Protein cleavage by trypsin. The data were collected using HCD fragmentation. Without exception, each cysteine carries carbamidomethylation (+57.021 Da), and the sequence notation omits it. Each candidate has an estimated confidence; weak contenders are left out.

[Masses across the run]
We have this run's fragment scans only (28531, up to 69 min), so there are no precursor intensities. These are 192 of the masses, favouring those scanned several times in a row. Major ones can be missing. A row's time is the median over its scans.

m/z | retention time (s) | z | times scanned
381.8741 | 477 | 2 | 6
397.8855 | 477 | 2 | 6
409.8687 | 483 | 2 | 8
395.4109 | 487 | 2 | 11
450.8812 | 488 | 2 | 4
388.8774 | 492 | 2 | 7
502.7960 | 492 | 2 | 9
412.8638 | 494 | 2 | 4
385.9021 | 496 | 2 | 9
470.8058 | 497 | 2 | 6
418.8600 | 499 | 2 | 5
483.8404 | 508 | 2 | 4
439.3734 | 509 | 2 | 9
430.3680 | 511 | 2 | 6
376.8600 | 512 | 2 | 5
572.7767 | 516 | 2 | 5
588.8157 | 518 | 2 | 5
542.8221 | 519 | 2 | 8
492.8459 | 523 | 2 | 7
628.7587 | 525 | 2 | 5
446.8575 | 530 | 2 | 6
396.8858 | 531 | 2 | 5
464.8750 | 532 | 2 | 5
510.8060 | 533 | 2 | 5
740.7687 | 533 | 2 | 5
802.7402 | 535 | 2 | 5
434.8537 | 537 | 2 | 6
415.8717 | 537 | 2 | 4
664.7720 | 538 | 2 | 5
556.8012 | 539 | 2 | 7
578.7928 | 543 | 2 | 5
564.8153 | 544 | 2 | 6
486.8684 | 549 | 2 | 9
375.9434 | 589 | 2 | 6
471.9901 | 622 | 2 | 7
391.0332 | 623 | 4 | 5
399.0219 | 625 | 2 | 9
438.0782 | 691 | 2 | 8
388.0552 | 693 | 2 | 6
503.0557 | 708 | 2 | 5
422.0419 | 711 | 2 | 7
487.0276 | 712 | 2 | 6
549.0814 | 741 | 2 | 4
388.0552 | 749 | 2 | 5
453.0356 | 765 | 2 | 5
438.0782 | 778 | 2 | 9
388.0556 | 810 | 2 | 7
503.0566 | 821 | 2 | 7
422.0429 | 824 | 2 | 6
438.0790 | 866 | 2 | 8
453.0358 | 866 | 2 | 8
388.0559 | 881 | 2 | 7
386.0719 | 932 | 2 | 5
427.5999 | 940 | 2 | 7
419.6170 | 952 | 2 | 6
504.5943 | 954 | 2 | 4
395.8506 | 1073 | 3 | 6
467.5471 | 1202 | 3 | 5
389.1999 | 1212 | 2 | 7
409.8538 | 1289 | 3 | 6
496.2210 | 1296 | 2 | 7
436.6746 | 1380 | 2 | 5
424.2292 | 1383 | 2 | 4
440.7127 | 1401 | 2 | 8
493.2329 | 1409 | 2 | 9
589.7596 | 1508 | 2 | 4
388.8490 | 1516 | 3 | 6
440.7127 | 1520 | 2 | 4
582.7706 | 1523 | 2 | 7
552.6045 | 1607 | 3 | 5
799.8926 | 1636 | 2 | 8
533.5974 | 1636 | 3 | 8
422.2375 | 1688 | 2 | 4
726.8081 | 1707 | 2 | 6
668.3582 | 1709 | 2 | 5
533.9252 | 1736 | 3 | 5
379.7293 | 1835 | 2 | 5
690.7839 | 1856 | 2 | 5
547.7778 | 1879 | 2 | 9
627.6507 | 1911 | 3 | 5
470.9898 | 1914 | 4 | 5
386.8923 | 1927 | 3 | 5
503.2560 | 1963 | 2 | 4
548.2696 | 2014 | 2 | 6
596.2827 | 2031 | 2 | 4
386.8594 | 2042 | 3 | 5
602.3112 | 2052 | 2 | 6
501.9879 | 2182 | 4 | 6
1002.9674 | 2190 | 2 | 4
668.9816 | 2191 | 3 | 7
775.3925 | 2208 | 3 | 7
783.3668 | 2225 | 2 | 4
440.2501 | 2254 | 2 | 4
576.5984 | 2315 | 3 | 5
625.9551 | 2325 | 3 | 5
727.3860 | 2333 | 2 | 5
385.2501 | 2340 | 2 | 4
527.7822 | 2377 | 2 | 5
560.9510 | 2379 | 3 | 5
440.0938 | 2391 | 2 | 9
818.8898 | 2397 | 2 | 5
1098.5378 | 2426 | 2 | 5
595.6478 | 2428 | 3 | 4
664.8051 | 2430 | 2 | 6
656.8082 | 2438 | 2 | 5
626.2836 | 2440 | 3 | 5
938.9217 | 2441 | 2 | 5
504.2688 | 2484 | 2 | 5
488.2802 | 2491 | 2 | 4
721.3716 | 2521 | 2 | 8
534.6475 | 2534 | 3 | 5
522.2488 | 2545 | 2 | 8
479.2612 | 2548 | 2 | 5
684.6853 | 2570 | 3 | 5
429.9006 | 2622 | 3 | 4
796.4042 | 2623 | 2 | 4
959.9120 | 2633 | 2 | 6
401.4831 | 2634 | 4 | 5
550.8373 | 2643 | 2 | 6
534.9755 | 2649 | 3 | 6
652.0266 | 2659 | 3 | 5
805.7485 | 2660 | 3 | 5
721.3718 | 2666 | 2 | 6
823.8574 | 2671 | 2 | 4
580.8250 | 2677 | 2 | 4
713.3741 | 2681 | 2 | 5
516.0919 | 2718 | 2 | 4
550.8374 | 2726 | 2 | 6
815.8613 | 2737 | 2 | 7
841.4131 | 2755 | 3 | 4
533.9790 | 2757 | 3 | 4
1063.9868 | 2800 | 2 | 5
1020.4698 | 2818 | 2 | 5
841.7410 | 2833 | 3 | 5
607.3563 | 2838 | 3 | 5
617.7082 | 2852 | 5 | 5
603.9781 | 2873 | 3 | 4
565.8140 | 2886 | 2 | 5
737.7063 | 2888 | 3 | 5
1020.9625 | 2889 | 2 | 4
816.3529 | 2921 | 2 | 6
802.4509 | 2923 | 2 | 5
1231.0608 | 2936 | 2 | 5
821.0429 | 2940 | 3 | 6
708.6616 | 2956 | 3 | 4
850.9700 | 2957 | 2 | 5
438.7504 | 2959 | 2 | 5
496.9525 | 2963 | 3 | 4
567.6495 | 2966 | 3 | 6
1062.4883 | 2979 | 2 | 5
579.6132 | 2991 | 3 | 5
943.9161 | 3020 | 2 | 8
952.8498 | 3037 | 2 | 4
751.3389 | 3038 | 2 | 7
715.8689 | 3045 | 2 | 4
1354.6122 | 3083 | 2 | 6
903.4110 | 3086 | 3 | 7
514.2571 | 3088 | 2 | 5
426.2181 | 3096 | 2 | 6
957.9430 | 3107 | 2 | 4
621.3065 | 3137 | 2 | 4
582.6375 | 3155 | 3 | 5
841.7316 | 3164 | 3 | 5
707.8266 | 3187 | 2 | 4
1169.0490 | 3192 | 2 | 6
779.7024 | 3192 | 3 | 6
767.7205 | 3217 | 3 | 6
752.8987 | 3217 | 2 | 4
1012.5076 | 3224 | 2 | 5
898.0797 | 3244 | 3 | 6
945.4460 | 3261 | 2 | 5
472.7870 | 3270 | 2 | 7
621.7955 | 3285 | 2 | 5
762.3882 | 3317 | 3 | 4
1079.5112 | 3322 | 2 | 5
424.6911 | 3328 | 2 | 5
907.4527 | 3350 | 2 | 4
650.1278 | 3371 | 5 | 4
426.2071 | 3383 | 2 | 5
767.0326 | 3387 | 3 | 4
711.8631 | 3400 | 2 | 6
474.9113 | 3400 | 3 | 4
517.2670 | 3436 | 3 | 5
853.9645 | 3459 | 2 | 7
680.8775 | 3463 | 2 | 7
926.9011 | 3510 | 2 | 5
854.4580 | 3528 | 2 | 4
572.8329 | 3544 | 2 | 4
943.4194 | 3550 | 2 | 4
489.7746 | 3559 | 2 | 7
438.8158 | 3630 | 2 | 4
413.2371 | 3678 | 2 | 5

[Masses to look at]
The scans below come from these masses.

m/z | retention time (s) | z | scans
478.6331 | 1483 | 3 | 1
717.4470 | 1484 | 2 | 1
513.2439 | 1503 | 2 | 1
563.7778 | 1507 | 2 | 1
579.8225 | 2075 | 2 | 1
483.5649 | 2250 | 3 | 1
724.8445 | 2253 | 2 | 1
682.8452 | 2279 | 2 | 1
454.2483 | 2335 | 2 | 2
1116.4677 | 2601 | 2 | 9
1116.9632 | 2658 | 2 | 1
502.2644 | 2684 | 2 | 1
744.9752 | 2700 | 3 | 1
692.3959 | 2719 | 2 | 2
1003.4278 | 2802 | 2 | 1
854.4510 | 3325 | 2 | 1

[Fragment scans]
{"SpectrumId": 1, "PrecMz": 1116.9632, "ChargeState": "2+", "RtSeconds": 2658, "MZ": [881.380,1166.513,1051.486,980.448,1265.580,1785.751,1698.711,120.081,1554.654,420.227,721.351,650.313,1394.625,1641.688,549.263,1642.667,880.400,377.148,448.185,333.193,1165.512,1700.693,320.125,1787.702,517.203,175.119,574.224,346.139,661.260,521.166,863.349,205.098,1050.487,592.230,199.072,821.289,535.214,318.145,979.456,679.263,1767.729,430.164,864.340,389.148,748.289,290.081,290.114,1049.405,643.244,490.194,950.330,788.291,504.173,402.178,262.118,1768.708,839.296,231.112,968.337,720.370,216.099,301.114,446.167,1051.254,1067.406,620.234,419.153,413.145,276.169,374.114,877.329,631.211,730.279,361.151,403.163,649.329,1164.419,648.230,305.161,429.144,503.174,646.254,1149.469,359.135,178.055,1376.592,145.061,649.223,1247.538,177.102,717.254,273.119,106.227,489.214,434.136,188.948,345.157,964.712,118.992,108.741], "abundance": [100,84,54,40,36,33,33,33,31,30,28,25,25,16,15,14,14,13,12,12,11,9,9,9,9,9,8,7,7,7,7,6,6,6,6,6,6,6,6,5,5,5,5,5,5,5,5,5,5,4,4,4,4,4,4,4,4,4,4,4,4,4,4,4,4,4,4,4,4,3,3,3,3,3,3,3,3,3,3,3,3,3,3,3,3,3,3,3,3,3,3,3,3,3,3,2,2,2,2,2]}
Possible identities:
1. DGFGASGSCEVDAVCATQ(deam)SGTR (99%)
Fragment matches:
| m/z | ion |
|---|---|
| 175.12 | y1 |
| 276.17 | y2 |
| 333.19 | y3 |
| 420.23 | y4 |
| 549.26 | y5 |
| 650.31 | y6 |
| 721.35 | y7 |
| 881.38 | y8 |
| 980.45 | y9 |
| 1051.49 | y10 |
| 1166.51 | y11 |
| 1265.58 | y12 |
| 1394.63 | y13 |
| 1554.65 | y14 |
| 1641.69 | y15 |
| 1698.71 | y16 |
| 1785.75 | y17 |
| 320.13 | b3 |
| 377.15 | b4 |
| 448.19 | b5 |
| 535.21 | b6 |
| 592.23 | b7 |
| 679.26 | b8 |
| 839.30 | b9 |
| 968.34 | b10 |
| 1067.41 | b11 |
| 864.34 | y8-NH3 |
| 1149.47 | y11-NH3 |
| 1376.59 | y13-H2O |
| 1767.73 | y17-H2O |
| 1768.71 | y17-NH3 |
| 359.14 | b4-H2O |
| 517.20 | b6-H2O |
| 574.22 | b7-H2O |
| 661.26 | b8-H2O |
| 821.29 | b9-H2O |
| 950.33 | b10-H2O |
| 1049.41 | b11-H2O |
| 1164.42 | b12-H2O |
| 145.06 | a2 |
| 177.10 | int. GF-CO |
| 205.10 | int. GF |
| 216.10 | int. GAS |
| 262.12 | int. GFG |
| 273.12 | int. GASG |
| 290.08 | int. CE |
| 389.15 | int. CEV |
| 402.18 | int. AVCA |
| 434.14 | int. GSCE |
| 504.17 | int. CEVD |
| 120.08 | immonium F |

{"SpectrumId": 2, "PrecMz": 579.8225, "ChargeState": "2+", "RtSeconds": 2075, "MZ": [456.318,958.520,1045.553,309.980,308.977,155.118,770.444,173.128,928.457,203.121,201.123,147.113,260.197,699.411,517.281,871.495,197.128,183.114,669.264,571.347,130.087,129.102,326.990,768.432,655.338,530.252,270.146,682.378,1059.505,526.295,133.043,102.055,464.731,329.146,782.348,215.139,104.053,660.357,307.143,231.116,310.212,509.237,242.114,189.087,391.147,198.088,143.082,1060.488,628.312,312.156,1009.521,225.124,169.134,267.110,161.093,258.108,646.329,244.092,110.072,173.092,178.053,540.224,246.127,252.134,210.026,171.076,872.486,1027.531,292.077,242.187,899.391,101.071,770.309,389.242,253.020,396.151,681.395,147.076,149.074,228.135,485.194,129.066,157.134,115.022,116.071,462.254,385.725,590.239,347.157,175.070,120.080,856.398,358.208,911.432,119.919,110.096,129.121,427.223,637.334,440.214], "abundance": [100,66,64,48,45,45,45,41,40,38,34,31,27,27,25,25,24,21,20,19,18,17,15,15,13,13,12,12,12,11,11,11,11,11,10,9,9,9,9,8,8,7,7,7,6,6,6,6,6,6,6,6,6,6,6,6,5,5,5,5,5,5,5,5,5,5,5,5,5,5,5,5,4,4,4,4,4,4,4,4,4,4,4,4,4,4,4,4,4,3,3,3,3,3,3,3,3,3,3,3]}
Possible identities:
1. ISSTAQDPVLK (99%)
Fragment matches:
| m/z | ion |
|---|---|
| 147.11 | y1 |
| 260.20 | y2 |
| 456.32 | y4 |
| 571.35 | y5 |
| 699.41 | y6 |
| 770.44 | y7 |
| 385.73 | y7^2 |
| 871.50 | y8 |
| 958.52 | y9 |
| 1045.55 | y10 |
| 201.12 | b2 |
| 129.10 | y1-H2O |
| 130.09 | y1-NH3 |
| 242.19 | y2-H2O |
| 681.40 | y6-H2O |
| 682.38 | y6-NH3 |
| 183.11 | b2-H2O |
| 270.15 | b3-H2O |
| 173.13 | a2 |
| 147.08 | int. SS-CO |
| 161.09 | int. ST-CO |
| 169.13 | int. PV-CO |
| 171.08 | int. ST-H2O |
| 173.09 | int. TA |
| 175.07 | int. SS |
| 189.09 | int. ST |
| 197.13 | int. PV |
| 244.09 | int. QD |
| 310.21 | int. PVL |
| 312.16 | int. DPV |
| 347.16 | int. SSTA |
| 440.21 | int. QDPV |
| 101.07 | immonium Q |
Likely also present: VMCIEHEIK, charge 2, m/z 579.79; its peaks: b2 231.12, y3 389.24, b3 391.15, y4 526.30, y5 655.34, y7 928.46

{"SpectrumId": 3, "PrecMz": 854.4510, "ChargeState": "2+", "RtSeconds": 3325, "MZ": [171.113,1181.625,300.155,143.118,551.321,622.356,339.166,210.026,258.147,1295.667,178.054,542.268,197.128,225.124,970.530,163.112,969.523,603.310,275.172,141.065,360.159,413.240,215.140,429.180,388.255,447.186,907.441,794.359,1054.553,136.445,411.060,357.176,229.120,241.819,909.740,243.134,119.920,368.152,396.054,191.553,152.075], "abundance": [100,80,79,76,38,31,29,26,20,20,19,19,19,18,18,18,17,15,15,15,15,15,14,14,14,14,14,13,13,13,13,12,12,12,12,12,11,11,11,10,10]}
Possible identities:
1. AVELNPDFSIAYIQK (99%)
Fragment matches:
| m/z | ion |
|---|---|
| 275.17 | y2 |
| 388.26 | y3 |
| 551.32 | y4 |
| 622.36 | y5 |
| 1181.63 | y10 |
| 1295.67 | y11 |
| 171.11 | b2 |
| 300.16 | b3 |
| 413.24 | b4 |
| 258.15 | y2-NH3 |
| 143.12 | a2 |
| 215.14 | int. EL-CO |
| 225.12 | int. EL-H2O |
| 229.12 | int. VE |
| 243.13 | int. EL |
| 339.17 | int. ELN-H2O |
| 357.18 | int. ELN |
| 447.19 | int. PDFS |

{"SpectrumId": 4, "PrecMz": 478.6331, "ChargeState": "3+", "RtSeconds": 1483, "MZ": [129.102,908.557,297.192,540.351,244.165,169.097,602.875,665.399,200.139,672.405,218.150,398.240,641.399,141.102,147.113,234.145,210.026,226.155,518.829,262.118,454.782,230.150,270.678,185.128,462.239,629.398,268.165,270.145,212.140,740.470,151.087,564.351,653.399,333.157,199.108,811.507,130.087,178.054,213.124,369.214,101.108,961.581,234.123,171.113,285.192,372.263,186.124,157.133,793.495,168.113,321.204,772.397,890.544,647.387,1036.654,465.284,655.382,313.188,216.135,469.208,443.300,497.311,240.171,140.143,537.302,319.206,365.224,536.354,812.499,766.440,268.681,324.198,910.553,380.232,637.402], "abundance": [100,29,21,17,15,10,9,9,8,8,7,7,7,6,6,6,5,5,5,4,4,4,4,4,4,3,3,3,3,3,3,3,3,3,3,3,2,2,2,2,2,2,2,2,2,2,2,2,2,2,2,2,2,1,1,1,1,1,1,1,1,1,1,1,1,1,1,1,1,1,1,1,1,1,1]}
Possible identities:
1. KTPAKPAVTPAKPK (99%)
Fragment matches:
| m/z | ion |
|---|---|
| 147.11 | y1 |
| 244.17 | y2 |
| 372.26 | y3 |
| 443.30 | y4 |
| 540.35 | y5 |
| 270.68 | y5^2 |
| 641.40 | y6 |
| 321.20 | y6^2 |
| 740.47 | y7 |
| 811.51 | y8 |
| 908.56 | y9 |
| 454.78 | y9^2 |
| 1036.65 | y10 |
| 518.83 | y10^2 |
| 602.88 | y12^2 |
| 653.40 | y13^2 |
| 230.15 | b2 |
| 398.24 | b4 |
| 793.50 | b8 |
| 129.10 | y1-H2O |
| 130.09 | y1-NH3 |
| 226.16 | y2-H2O |
| 890.54 | y9-H2O |
| 212.14 | b2-H2O |
| 213.12 | b2-NH3 |
| 380.23 | b4-H2O |
| 101.11 | a1 |
| 268.17 | int. PAV |
| 270.15 | int. TPA |
| 297.19 | int. PAK |
| 369.21 | int. PAVT |
| 465.28 | int. PAKPA |
| 537.30 | int. PAVTPA |
| 564.35 | int. PAKPAV |

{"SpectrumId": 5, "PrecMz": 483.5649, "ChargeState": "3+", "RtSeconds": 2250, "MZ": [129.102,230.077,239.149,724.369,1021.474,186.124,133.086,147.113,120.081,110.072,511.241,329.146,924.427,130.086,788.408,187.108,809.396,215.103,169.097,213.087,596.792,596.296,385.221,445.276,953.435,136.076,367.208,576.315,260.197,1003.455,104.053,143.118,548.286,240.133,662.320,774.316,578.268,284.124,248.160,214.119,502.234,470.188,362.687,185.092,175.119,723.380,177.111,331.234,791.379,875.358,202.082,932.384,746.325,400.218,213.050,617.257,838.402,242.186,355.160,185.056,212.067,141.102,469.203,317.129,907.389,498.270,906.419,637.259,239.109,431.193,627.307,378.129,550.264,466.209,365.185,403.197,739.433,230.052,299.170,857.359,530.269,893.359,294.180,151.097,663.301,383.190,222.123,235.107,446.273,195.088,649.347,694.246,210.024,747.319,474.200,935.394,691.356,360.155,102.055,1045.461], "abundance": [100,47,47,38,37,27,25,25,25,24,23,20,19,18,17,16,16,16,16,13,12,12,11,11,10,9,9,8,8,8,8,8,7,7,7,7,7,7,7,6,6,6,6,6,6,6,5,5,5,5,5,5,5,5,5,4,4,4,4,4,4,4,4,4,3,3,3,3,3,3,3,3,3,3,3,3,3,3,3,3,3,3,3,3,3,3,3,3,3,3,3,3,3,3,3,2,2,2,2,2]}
Possible identities:
1. VDNVPDFNYHTK (99%)
Fragment matches:
| m/z | ion |
|---|---|
| 147.11 | y1 |
| 248.16 | y2 |
| 385.22 | y3 |
| 548.29 | y4 |
| 662.32 | y5 |
| 809.40 | y6 |
| 924.43 | y7 |
| 1021.47 | y8 |
| 511.24 | y8^2 |
| 215.10 | b2 |
| 329.15 | b3 |
| 129.10 | y1-H2O |
| 130.09 | y1-NH3 |
| 367.21 | y3-H2O |
| 530.27 | y4-H2O |
| 791.38 | y6-H2O |
| 906.42 | y7-H2O |
| 907.39 | y7-NH3 |
| 1003.46 | y8-H2O |
| 502.23 | y8-H2O^2 |
| 187.11 | a2 |
| 360.16 | int. PDF |
| 474.20 | int. PDFN |
| 637.26 | int. PDFNY |
| 110.07 | immonium H |
| 120.08 | immonium F |
| 136.08 | immonium Y |

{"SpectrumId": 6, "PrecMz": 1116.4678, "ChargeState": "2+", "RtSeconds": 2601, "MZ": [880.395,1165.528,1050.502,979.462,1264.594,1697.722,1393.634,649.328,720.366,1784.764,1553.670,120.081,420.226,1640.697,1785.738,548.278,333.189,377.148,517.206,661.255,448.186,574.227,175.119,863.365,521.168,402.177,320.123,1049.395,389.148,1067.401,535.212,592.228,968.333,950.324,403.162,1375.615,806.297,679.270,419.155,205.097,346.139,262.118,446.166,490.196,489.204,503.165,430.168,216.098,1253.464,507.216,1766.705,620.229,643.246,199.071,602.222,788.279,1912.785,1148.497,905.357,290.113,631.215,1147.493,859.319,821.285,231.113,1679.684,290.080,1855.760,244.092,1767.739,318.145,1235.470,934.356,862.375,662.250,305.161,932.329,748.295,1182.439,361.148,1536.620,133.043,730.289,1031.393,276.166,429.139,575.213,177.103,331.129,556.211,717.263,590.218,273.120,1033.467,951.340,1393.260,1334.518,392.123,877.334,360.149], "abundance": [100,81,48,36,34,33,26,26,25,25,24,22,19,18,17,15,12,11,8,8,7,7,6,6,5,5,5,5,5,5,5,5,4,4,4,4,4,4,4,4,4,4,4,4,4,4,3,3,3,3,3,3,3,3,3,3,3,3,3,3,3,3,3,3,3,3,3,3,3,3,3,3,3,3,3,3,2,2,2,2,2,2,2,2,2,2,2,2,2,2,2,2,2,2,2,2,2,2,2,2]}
Relative to scan 1, the neutral mass is about 0.99 Da lighter. The peaks in common include scan 1's b7, b8, b10, b11, y1, y2, y3 and y4. Moved by the same mass: scan 1's y5 to 548.28, y6 to 649.33, y7 to 720.37, y8 to 880.40, y9 to 979.46.
Possible identities:
1. DGFGASGSCEVDAVCATQSGTR (99%)
Fragment matches:
| m/z | ion |
|---|---|
| 175.12 | y1 |
| 276.17 | y2 |
| 333.19 | y3 |
| 420.23 | y4 |
| 548.28 | y5 |
| 649.33 | y6 |
| 720.37 | y7 |
| 880.40 | y8 |
| 979.46 | y9 |
| 1050.50 | y10 |
| 1165.53 | y11 |
| 1264.59 | y12 |
| 1393.63 | y13 |
| 1553.67 | y14 |
| 1640.70 | y15 |
| 1697.72 | y16 |
| 1784.76 | y17 |
| 1855.76 | y18 |
| 1912.79 | y19 |
| 320.12 | b3 |
| 377.15 | b4 |
| 448.19 | b5 |
| 535.21 | b6 |
| 592.23 | b7 |
| 679.27 | b8 |
| 968.33 | b10 |
| 1067.40 | b11 |
| 1182.44 | b12 |
| 1253.46 | b13 |
| 862.38 | y8-H2O |
| 863.37 | y8-NH3 |
| 1033.47 | y10-NH3 |
| 1148.50 | y11-NH3 |
| 1375.62 | y13-H2O |
| 1536.62 | y14-NH3 |
| 1679.68 | y16-H2O |
| 1767.74 | y17-NH3 |
| 430.17 | b5-H2O |
| 517.21 | b6-H2O |
| 574.23 | b7-H2O |
| 661.26 | b8-H2O |
| 821.29 | b9-H2O |
| 950.32 | b10-H2O |
| 1049.40 | b11-H2O |
| 1235.47 | b13-H2O |
| 1334.52 | b14-H2O |
| 507.22 | a6 |
| 177.10 | int. GF-CO |
| 205.10 | int. GF |
| 216.10 | int. QS |
| 262.12 | int. GFG |
| 273.12 | int. QSG |
| 290.08 | int. CE |
| 389.15 | int. CEV |
| 392.12 | int. SGSC |
| 402.18 | int. AVCA |
| 120.08 | immonium F |
| 133.04 | immonium C(cam) |

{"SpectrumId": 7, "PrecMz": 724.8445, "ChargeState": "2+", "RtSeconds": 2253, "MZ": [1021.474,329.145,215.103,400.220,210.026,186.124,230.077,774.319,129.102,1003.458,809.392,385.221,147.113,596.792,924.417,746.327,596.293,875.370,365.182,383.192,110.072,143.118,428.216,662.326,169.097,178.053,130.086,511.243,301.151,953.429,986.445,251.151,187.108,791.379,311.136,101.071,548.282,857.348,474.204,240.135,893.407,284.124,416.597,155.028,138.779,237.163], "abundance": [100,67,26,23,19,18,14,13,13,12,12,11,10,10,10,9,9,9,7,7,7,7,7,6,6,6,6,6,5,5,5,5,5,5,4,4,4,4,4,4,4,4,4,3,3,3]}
The same neutral mass as scan 5, in a different charge state and at about the same time. The peaks in common include that scan's y1, y3, y4, y5, y6, y7, y8 and y8^2.
Possible identities:
1. VDNVPDFNYHTK (99%)
Fragment matches:
| m/z | ion |
|---|---|
| 147.11 | y1 |
| 385.22 | y3 |
| 548.28 | y4 |
| 662.33 | y5 |
| 809.39 | y6 |
| 924.42 | y7 |
| 1021.47 | y8 |
| 511.24 | y8^2 |
| 215.10 | b2 |
| 329.15 | b3 |
| 428.22 | b4 |
| 129.10 | y1-H2O |
| 130.09 | y1-NH3 |
| 791.38 | y6-H2O |
| 1003.46 | y8-H2O |
| 311.14 | b3-H2O |
| 187.11 | a2 |
| 301.15 | a3 |
| 400.22 | a4 |
| 230.08 | int. DN |
| 774.32 | int. PDFNYH |
| 110.07 | immonium H |

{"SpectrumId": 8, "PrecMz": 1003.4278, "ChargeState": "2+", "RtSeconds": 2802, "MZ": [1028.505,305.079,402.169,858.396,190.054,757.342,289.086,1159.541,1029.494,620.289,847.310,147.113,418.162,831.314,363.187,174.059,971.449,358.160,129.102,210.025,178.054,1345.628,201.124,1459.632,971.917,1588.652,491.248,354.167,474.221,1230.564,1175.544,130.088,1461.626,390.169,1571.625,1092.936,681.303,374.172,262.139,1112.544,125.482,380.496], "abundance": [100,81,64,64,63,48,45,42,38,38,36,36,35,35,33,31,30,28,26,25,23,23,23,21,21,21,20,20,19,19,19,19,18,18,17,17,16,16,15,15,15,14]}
Possible identities:
1. (ac)-M(ox)DLEDNAMGLTHEQTDK (98%)
Fragment matches:
| m/z | ion |
|---|---|
| 147.11 | y1 |
| 262.14 | y2 |
| 363.19 | y3 |
| 491.25 | y4 |
| 620.29 | y5 |
| 757.34 | y6 |
| 858.40 | y7 |
| 1028.51 | y9 |
| 1159.54 | y10 |
| 1230.56 | y11 |
| 1459.63 | y13 |
| 190.05 | b1 |
| 305.08 | b2 |
| 418.16 | b3 |
| 847.31 | b7 |
| 129.10 | y1-H2O |
| 130.09 | y1-NH3 |
| 474.22 | y4-NH3 |
| 354.17 | b3-CH4SO |
| 390.17 | a3 |
| 358.16 | int. DLE |

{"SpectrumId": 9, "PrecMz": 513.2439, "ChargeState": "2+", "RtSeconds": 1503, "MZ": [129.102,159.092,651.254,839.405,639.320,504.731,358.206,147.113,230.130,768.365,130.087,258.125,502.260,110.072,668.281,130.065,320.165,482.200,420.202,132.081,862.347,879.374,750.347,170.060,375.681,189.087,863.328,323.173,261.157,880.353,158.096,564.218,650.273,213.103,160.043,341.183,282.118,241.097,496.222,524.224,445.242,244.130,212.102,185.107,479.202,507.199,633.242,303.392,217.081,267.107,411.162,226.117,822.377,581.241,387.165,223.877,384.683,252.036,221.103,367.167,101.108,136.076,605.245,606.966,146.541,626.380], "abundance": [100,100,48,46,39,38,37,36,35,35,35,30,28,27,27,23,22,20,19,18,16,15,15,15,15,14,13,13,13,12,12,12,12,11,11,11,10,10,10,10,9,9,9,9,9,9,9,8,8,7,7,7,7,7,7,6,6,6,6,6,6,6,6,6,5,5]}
Possible identities:
1. WAEHGSPNK (99%)
Fragment matches:
| m/z | ion |
|---|---|
| 147.11 | y1 |
| 261.16 | y2 |
| 358.21 | y3 |
| 445.24 | y4 |
| 502.26 | y5 |
| 639.32 | y6 |
| 320.17 | y6^2 |
| 768.37 | y7 |
| 384.68 | y7^2 |
| 839.41 | y8 |
| 420.20 | y8^2 |
| 258.13 | b2 |
| 387.17 | b3 |
| 524.22 | b4 |
| 581.24 | b5 |
| 668.28 | b6 |
| 879.37 | b8 |
| 129.10 | y1-H2O |
| 130.09 | y1-NH3 |
| 244.13 | y2-NH3 |
| 341.18 | y3-NH3 |
| 750.35 | y7-H2O |
| 375.68 | y7-H2O^2 |
| 822.38 | y8-NH3 |
| 282.12 | b5-H2O^2 |
| 650.27 | b6-H2O |
| 862.35 | b8-NH3 |
| 230.13 | a2 |
| 504.73 | precursor-NH3^2 |
| 212.10 | int. PN |
| 267.11 | int. EH |
| 411.16 | int. EHGS |
| 101.11 | immonium K |
| 110.07 | immonium H |
| 159.09 | immonium W |

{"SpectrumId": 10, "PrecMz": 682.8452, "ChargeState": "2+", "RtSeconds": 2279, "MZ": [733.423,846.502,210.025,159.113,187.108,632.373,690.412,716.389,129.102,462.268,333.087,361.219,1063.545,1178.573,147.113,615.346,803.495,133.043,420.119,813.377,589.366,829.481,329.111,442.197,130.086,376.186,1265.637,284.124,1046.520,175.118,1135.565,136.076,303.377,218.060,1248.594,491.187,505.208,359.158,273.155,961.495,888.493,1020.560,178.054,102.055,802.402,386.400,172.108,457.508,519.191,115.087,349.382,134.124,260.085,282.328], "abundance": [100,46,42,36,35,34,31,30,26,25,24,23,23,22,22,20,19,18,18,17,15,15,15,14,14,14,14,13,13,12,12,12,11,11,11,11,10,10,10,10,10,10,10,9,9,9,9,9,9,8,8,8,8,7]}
Possible identities:
1. VSDGCITGLTGR(cit)K (90%)
Fragment matches:
| m/z | ion |
|---|---|
| 147.11 | y1 |
| 361.22 | y3 |
| 462.27 | y4 |
| 632.37 | y6 |
| 733.42 | y7 |
| 846.50 | y8 |
| 1063.55 | y10 |
| 1178.57 | y11 |
| 1265.64 | y12 |
| 187.11 | b2 |
| 359.16 | b4 |
| 519.19 | b5 |
| 129.10 | y1-H2O |
| 130.09 | y1-NH3 |
| 615.35 | y6-NH3 |
| 716.39 | y7-NH3 |
| 829.48 | y8-NH3 |
| 1046.52 | y10-NH3 |
| 1248.59 | y12-NH3 |
| 284.12 | b3-H2O |
| 159.11 | a2 |
| 218.06 | int. GC |
| 333.09 | int. DGC |
| 420.12 | int. SDGC |
| 133.04 | immonium C(cam) |

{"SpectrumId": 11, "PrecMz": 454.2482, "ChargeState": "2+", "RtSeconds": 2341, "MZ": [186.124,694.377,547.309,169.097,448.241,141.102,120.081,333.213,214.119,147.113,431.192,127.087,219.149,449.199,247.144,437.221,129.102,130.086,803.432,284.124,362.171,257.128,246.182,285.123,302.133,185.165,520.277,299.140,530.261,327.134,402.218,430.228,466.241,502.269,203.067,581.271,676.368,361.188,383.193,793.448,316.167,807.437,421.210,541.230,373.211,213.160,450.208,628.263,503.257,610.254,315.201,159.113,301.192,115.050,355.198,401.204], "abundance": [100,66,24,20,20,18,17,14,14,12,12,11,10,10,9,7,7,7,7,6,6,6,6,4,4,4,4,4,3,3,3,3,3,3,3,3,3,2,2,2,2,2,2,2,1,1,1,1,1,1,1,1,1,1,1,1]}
Possible identities:
1. NVFVDSVK (99%)
Fragment matches:
| m/z | ion |
|---|---|
| 147.11 | y1 |
| 246.18 | y2 |
| 333.21 | y3 |
| 448.24 | y4 |
| 547.31 | y5 |
| 694.38 | y6 |
| 793.45 | y7 |
| 214.12 | b2 |
| 361.19 | b3 |
| 129.10 | y1-H2O |
| 130.09 | y1-NH3 |
| 315.20 | y3-H2O |
| 430.23 | y4-H2O |
| 676.37 | y6-H2O |
| 186.12 | a2 |
| 203.07 | int. DS |
| 219.15 | int. VF-CO |
| 247.14 | int. VF |
| 284.12 | int. VDS-H2O |
| 302.13 | int. VDS |
| 362.17 | int. FVD |
| 401.20 | int. VDSV |
| 120.08 | immonium F |

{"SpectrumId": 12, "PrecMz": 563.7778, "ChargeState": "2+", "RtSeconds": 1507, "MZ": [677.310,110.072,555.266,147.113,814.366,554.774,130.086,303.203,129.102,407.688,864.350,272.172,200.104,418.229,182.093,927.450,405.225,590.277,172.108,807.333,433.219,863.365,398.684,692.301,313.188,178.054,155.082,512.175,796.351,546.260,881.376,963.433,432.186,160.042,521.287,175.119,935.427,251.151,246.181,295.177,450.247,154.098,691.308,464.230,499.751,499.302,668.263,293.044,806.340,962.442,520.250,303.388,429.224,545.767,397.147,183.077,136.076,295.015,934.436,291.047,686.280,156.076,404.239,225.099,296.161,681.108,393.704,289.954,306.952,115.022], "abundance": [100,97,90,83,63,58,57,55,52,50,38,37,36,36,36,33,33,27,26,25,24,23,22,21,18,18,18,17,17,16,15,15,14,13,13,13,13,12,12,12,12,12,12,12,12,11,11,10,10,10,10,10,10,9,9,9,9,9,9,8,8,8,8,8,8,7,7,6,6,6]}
Possible identities:
1. QALHSGDDGVK (99%)
Fragment matches:
| m/z | ion |
|---|---|
| 147.11 | y1 |
| 246.18 | y2 |
| 303.20 | y3 |
| 418.23 | y4 |
| 590.28 | y6 |
| 677.31 | y7 |
| 814.37 | y8 |
| 407.69 | y8^2 |
| 927.45 | y9 |
| 464.23 | y9^2 |
| 499.75 | y10^2 |
| 200.10 | b2 |
| 313.19 | b3 |
| 450.25 | b4 |
| 881.38 | b9 |
| 129.10 | y1-H2O |
| 130.09 | y1-NH3 |
| 796.35 | y8-H2O |
| 398.68 | y8-H2O^2 |
| 182.09 | b2-H2O |
| 183.08 | b2-NH3 |
| 295.18 | b3-H2O |
| 296.16 | b3-NH3 |
| 433.22 | b4-NH3 |
| 520.25 | b5-NH3 |
| 692.30 | b7-NH3 |
| 806.34 | b8-H2O |
| 807.33 | b8-NH3 |
| 863.37 | b9-H2O |
| 864.35 | b9-NH3 |
| 432.19 | b9-H2O^2 |
| 962.44 | b10-H2O |
| 172.11 | a2 |
| 554.77 | precursor-H2O^2 |
| 555.27 | precursor-NH3^2 |
| 225.10 | int. HS |
| 251.15 | int. LH |
| 397.15 | int. HSGD |
| 110.07 | immonium H |

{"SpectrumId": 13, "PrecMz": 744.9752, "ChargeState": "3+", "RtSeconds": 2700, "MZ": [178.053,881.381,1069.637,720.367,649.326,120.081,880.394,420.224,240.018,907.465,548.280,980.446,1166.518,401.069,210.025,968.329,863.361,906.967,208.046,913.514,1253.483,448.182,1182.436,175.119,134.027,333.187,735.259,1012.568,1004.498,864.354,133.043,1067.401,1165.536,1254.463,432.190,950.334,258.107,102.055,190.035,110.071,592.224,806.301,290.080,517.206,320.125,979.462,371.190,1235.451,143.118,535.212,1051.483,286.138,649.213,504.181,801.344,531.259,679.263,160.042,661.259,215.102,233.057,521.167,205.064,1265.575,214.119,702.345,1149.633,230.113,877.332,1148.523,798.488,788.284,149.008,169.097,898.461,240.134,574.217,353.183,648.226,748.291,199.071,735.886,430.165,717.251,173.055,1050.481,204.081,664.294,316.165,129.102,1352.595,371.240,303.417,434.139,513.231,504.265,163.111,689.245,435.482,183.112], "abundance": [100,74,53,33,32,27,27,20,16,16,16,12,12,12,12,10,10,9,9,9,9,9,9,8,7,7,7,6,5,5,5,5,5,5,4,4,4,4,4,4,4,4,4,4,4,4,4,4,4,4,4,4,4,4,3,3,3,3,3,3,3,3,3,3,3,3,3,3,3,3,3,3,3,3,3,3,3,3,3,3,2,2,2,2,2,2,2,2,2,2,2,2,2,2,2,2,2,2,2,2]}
The same neutral mass and time as scan 1, whose b11, y3, y4, y8, y9, y10, y11 and y12 are here too. So it is probably the same peptide, although on its own this scan gives no match.
Possible identities: not identified

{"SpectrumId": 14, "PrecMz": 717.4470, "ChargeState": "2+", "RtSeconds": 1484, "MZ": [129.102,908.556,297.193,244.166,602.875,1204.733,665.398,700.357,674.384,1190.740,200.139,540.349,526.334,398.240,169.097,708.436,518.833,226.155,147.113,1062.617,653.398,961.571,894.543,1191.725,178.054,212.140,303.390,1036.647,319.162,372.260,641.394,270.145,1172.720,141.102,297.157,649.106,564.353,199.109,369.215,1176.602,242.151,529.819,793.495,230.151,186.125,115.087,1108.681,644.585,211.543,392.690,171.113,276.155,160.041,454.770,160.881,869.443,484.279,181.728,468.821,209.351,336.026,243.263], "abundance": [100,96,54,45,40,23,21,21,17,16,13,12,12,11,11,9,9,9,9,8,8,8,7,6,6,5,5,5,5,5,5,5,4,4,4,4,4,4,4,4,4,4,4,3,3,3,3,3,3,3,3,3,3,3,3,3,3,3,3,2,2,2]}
Same neutral mass as scan 4, in a different charge state and at about the same time. Shared peaks include scan 4's y3, y5, y6, y9, y10, y10^2, y12^2 and y13^2.
Possible identities:
1. KTPAKPAVTPAKPK (99%)
Fragment matches:
| m/z | ion |
|---|---|
| 147.11 | y1 |
| 244.17 | y2 |
| 372.26 | y3 |
| 540.35 | y5 |
| 641.39 | y6 |
| 908.56 | y9 |
| 1036.65 | y10 |
| 518.83 | y10^2 |
| 1204.73 | y12 |
| 602.88 | y12^2 |
| 653.40 | y13^2 |
| 230.15 | b2 |
| 398.24 | b4 |
| 526.33 | b5 |
| 793.50 | b8 |
| 894.54 | b9 |
| 1062.62 | b11 |
| 1190.74 | b12 |
| 129.10 | y1-H2O |
| 226.16 | y2-H2O |
| 212.14 | b2-H2O |
| 1172.72 | b12-H2O |
| 708.44 | precursor-H2O^2 |
| 141.10 | int. PA-CO |
| 169.10 | int. PA |
| 171.11 | int. AV |
| 199.11 | int. TP |
| 200.14 | int. AK |
| 270.15 | int. TPA |
| 297.19 | int. PAK |
| 369.22 | int. PAVT |
| 564.35 | int. PAKPAV |

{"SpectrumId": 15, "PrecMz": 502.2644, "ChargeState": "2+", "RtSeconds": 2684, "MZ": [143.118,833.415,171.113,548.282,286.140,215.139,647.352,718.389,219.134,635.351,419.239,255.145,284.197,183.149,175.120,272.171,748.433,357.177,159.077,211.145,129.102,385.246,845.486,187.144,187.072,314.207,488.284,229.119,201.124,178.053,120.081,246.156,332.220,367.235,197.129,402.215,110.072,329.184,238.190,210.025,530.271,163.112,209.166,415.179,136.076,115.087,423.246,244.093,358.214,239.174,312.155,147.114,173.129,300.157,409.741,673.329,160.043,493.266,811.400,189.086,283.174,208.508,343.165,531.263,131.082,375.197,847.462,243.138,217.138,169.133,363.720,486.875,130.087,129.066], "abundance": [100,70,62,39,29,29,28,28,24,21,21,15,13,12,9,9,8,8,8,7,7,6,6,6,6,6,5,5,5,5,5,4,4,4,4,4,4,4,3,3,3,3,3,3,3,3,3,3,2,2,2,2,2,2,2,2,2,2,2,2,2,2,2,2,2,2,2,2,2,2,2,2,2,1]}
Possible identities:
1. GIDAVEFPR (99%)
Fragment matches:
| m/z | ion |
|---|---|
| 175.12 | y1 |
| 272.17 | y2 |
| 419.24 | y3 |
| 548.28 | y4 |
| 647.35 | y5 |
| 718.39 | y6 |
| 833.42 | y7 |
| 171.11 | b2 |
| 286.14 | b3 |
| 357.18 | b4 |
| 255.15 | y2-NH3 |
| 402.22 | y3-NH3 |
| 530.27 | y4-H2O |
| 811.40 | b8-H2O |
| 143.12 | a2 |
| 329.18 | a4 |
| 187.07 | int. DA |
| 201.12 | int. ID-CO |
| 229.12 | int. ID |
| 300.16 | int. IDA |
| 415.18 | int. DAVE |
| 120.08 | immonium F |
Likely also present: GTPLFIEAR, charge 2, m/z 502.28; its peaks: b2 159.08, y2 246.16, y3 375.20, y4 488.28, y5 635.35, y6 748.43, y7 845.49

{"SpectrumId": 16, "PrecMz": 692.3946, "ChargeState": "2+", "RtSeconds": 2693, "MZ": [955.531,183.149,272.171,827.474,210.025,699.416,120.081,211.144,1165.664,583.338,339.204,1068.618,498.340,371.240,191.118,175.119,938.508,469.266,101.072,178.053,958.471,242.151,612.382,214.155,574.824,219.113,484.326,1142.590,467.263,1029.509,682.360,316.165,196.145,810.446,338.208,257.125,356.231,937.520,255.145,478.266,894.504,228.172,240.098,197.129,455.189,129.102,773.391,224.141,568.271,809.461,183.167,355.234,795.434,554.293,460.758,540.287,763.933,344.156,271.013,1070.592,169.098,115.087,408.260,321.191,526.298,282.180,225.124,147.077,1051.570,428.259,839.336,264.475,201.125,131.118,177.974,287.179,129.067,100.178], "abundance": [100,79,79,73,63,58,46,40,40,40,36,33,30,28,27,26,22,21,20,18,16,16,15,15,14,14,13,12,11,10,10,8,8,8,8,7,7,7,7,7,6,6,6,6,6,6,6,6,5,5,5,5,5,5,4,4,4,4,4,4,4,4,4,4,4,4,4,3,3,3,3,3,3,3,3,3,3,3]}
Possible identities:
1. FAPLQQSQIVPR (90%)
Fragment matches:
| m/z | ion |
|---|---|
| 175.12 | y1 |
| 272.17 | y2 |
| 371.24 | y3 |
| 484.33 | y4 |
| 612.38 | y5 |
| 699.42 | y6 |
| 827.47 | y7 |
| 955.53 | y8 |
| 478.27 | y8^2 |
| 1068.62 | y9 |
| 1165.66 | y10 |
| 583.34 | y10^2 |
| 219.11 | b2 |
| 316.17 | b3 |
| 255.15 | y2-NH3 |
| 809.46 | y7-H2O |
| 810.45 | y7-NH3 |
| 937.52 | y8-H2O |
| 938.51 | y8-NH3 |
| 469.27 | y8-H2O^2 |
| 526.30 | y9-NH3^2 |
| 574.82 | y10-NH3^2 |
| 540.29 | b5-NH3 |
| 191.12 | a2 |
| 169.10 | int. AP |
| 183.15 | int. PL-CO |
| 197.13 | int. VP |
| 211.14 | int. PL |
| 257.13 | int. QQ |
| 282.18 | int. APL |
| 339.20 | int. PLQ |
| 344.16 | int. QQS |
| 467.26 | int. PLQQ |
| 554.29 | int. PLQQS |
| 101.07 | immonium Q |
| 120.08 | immonium F |
Likely also present: QLLAGQCDPIIR, charge 2, m/z 692.37; its peaks: b2 242.15, b3 355.23, y4 498.34, y8 958.47, y9 1029.51, y10 1142.59

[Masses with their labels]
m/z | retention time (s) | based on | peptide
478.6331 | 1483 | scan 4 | KTPAKPAVTPAKPK
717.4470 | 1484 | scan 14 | KTPAKPAVTPAKPK
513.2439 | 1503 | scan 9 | WAEHGSPNK
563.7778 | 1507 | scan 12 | QALHSGDDGVK
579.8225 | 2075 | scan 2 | ISSTAQDPVLK
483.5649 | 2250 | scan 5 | VDNVPDFNYHTK
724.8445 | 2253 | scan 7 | VDNVPDFNYHTK
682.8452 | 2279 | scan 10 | VSDGCITGLTGR(cit)K
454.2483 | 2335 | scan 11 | NVFVDSVK
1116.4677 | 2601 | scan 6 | DGFGASGSCEVDAVCATQSGTR
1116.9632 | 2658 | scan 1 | DGFGASGSCEVDAVCATQ(deam)SGTR
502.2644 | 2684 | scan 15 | GIDAVEFPR
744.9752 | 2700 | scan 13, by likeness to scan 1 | DGFGASGSCEVDAVCATQ(deam)SGTR
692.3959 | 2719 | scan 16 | FAPLQQSQIVPR
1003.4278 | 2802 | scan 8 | (ac)-M(ox)DLEDNAMGLTHEQTDK
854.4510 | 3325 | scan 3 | AVELNPDFSIAYIQK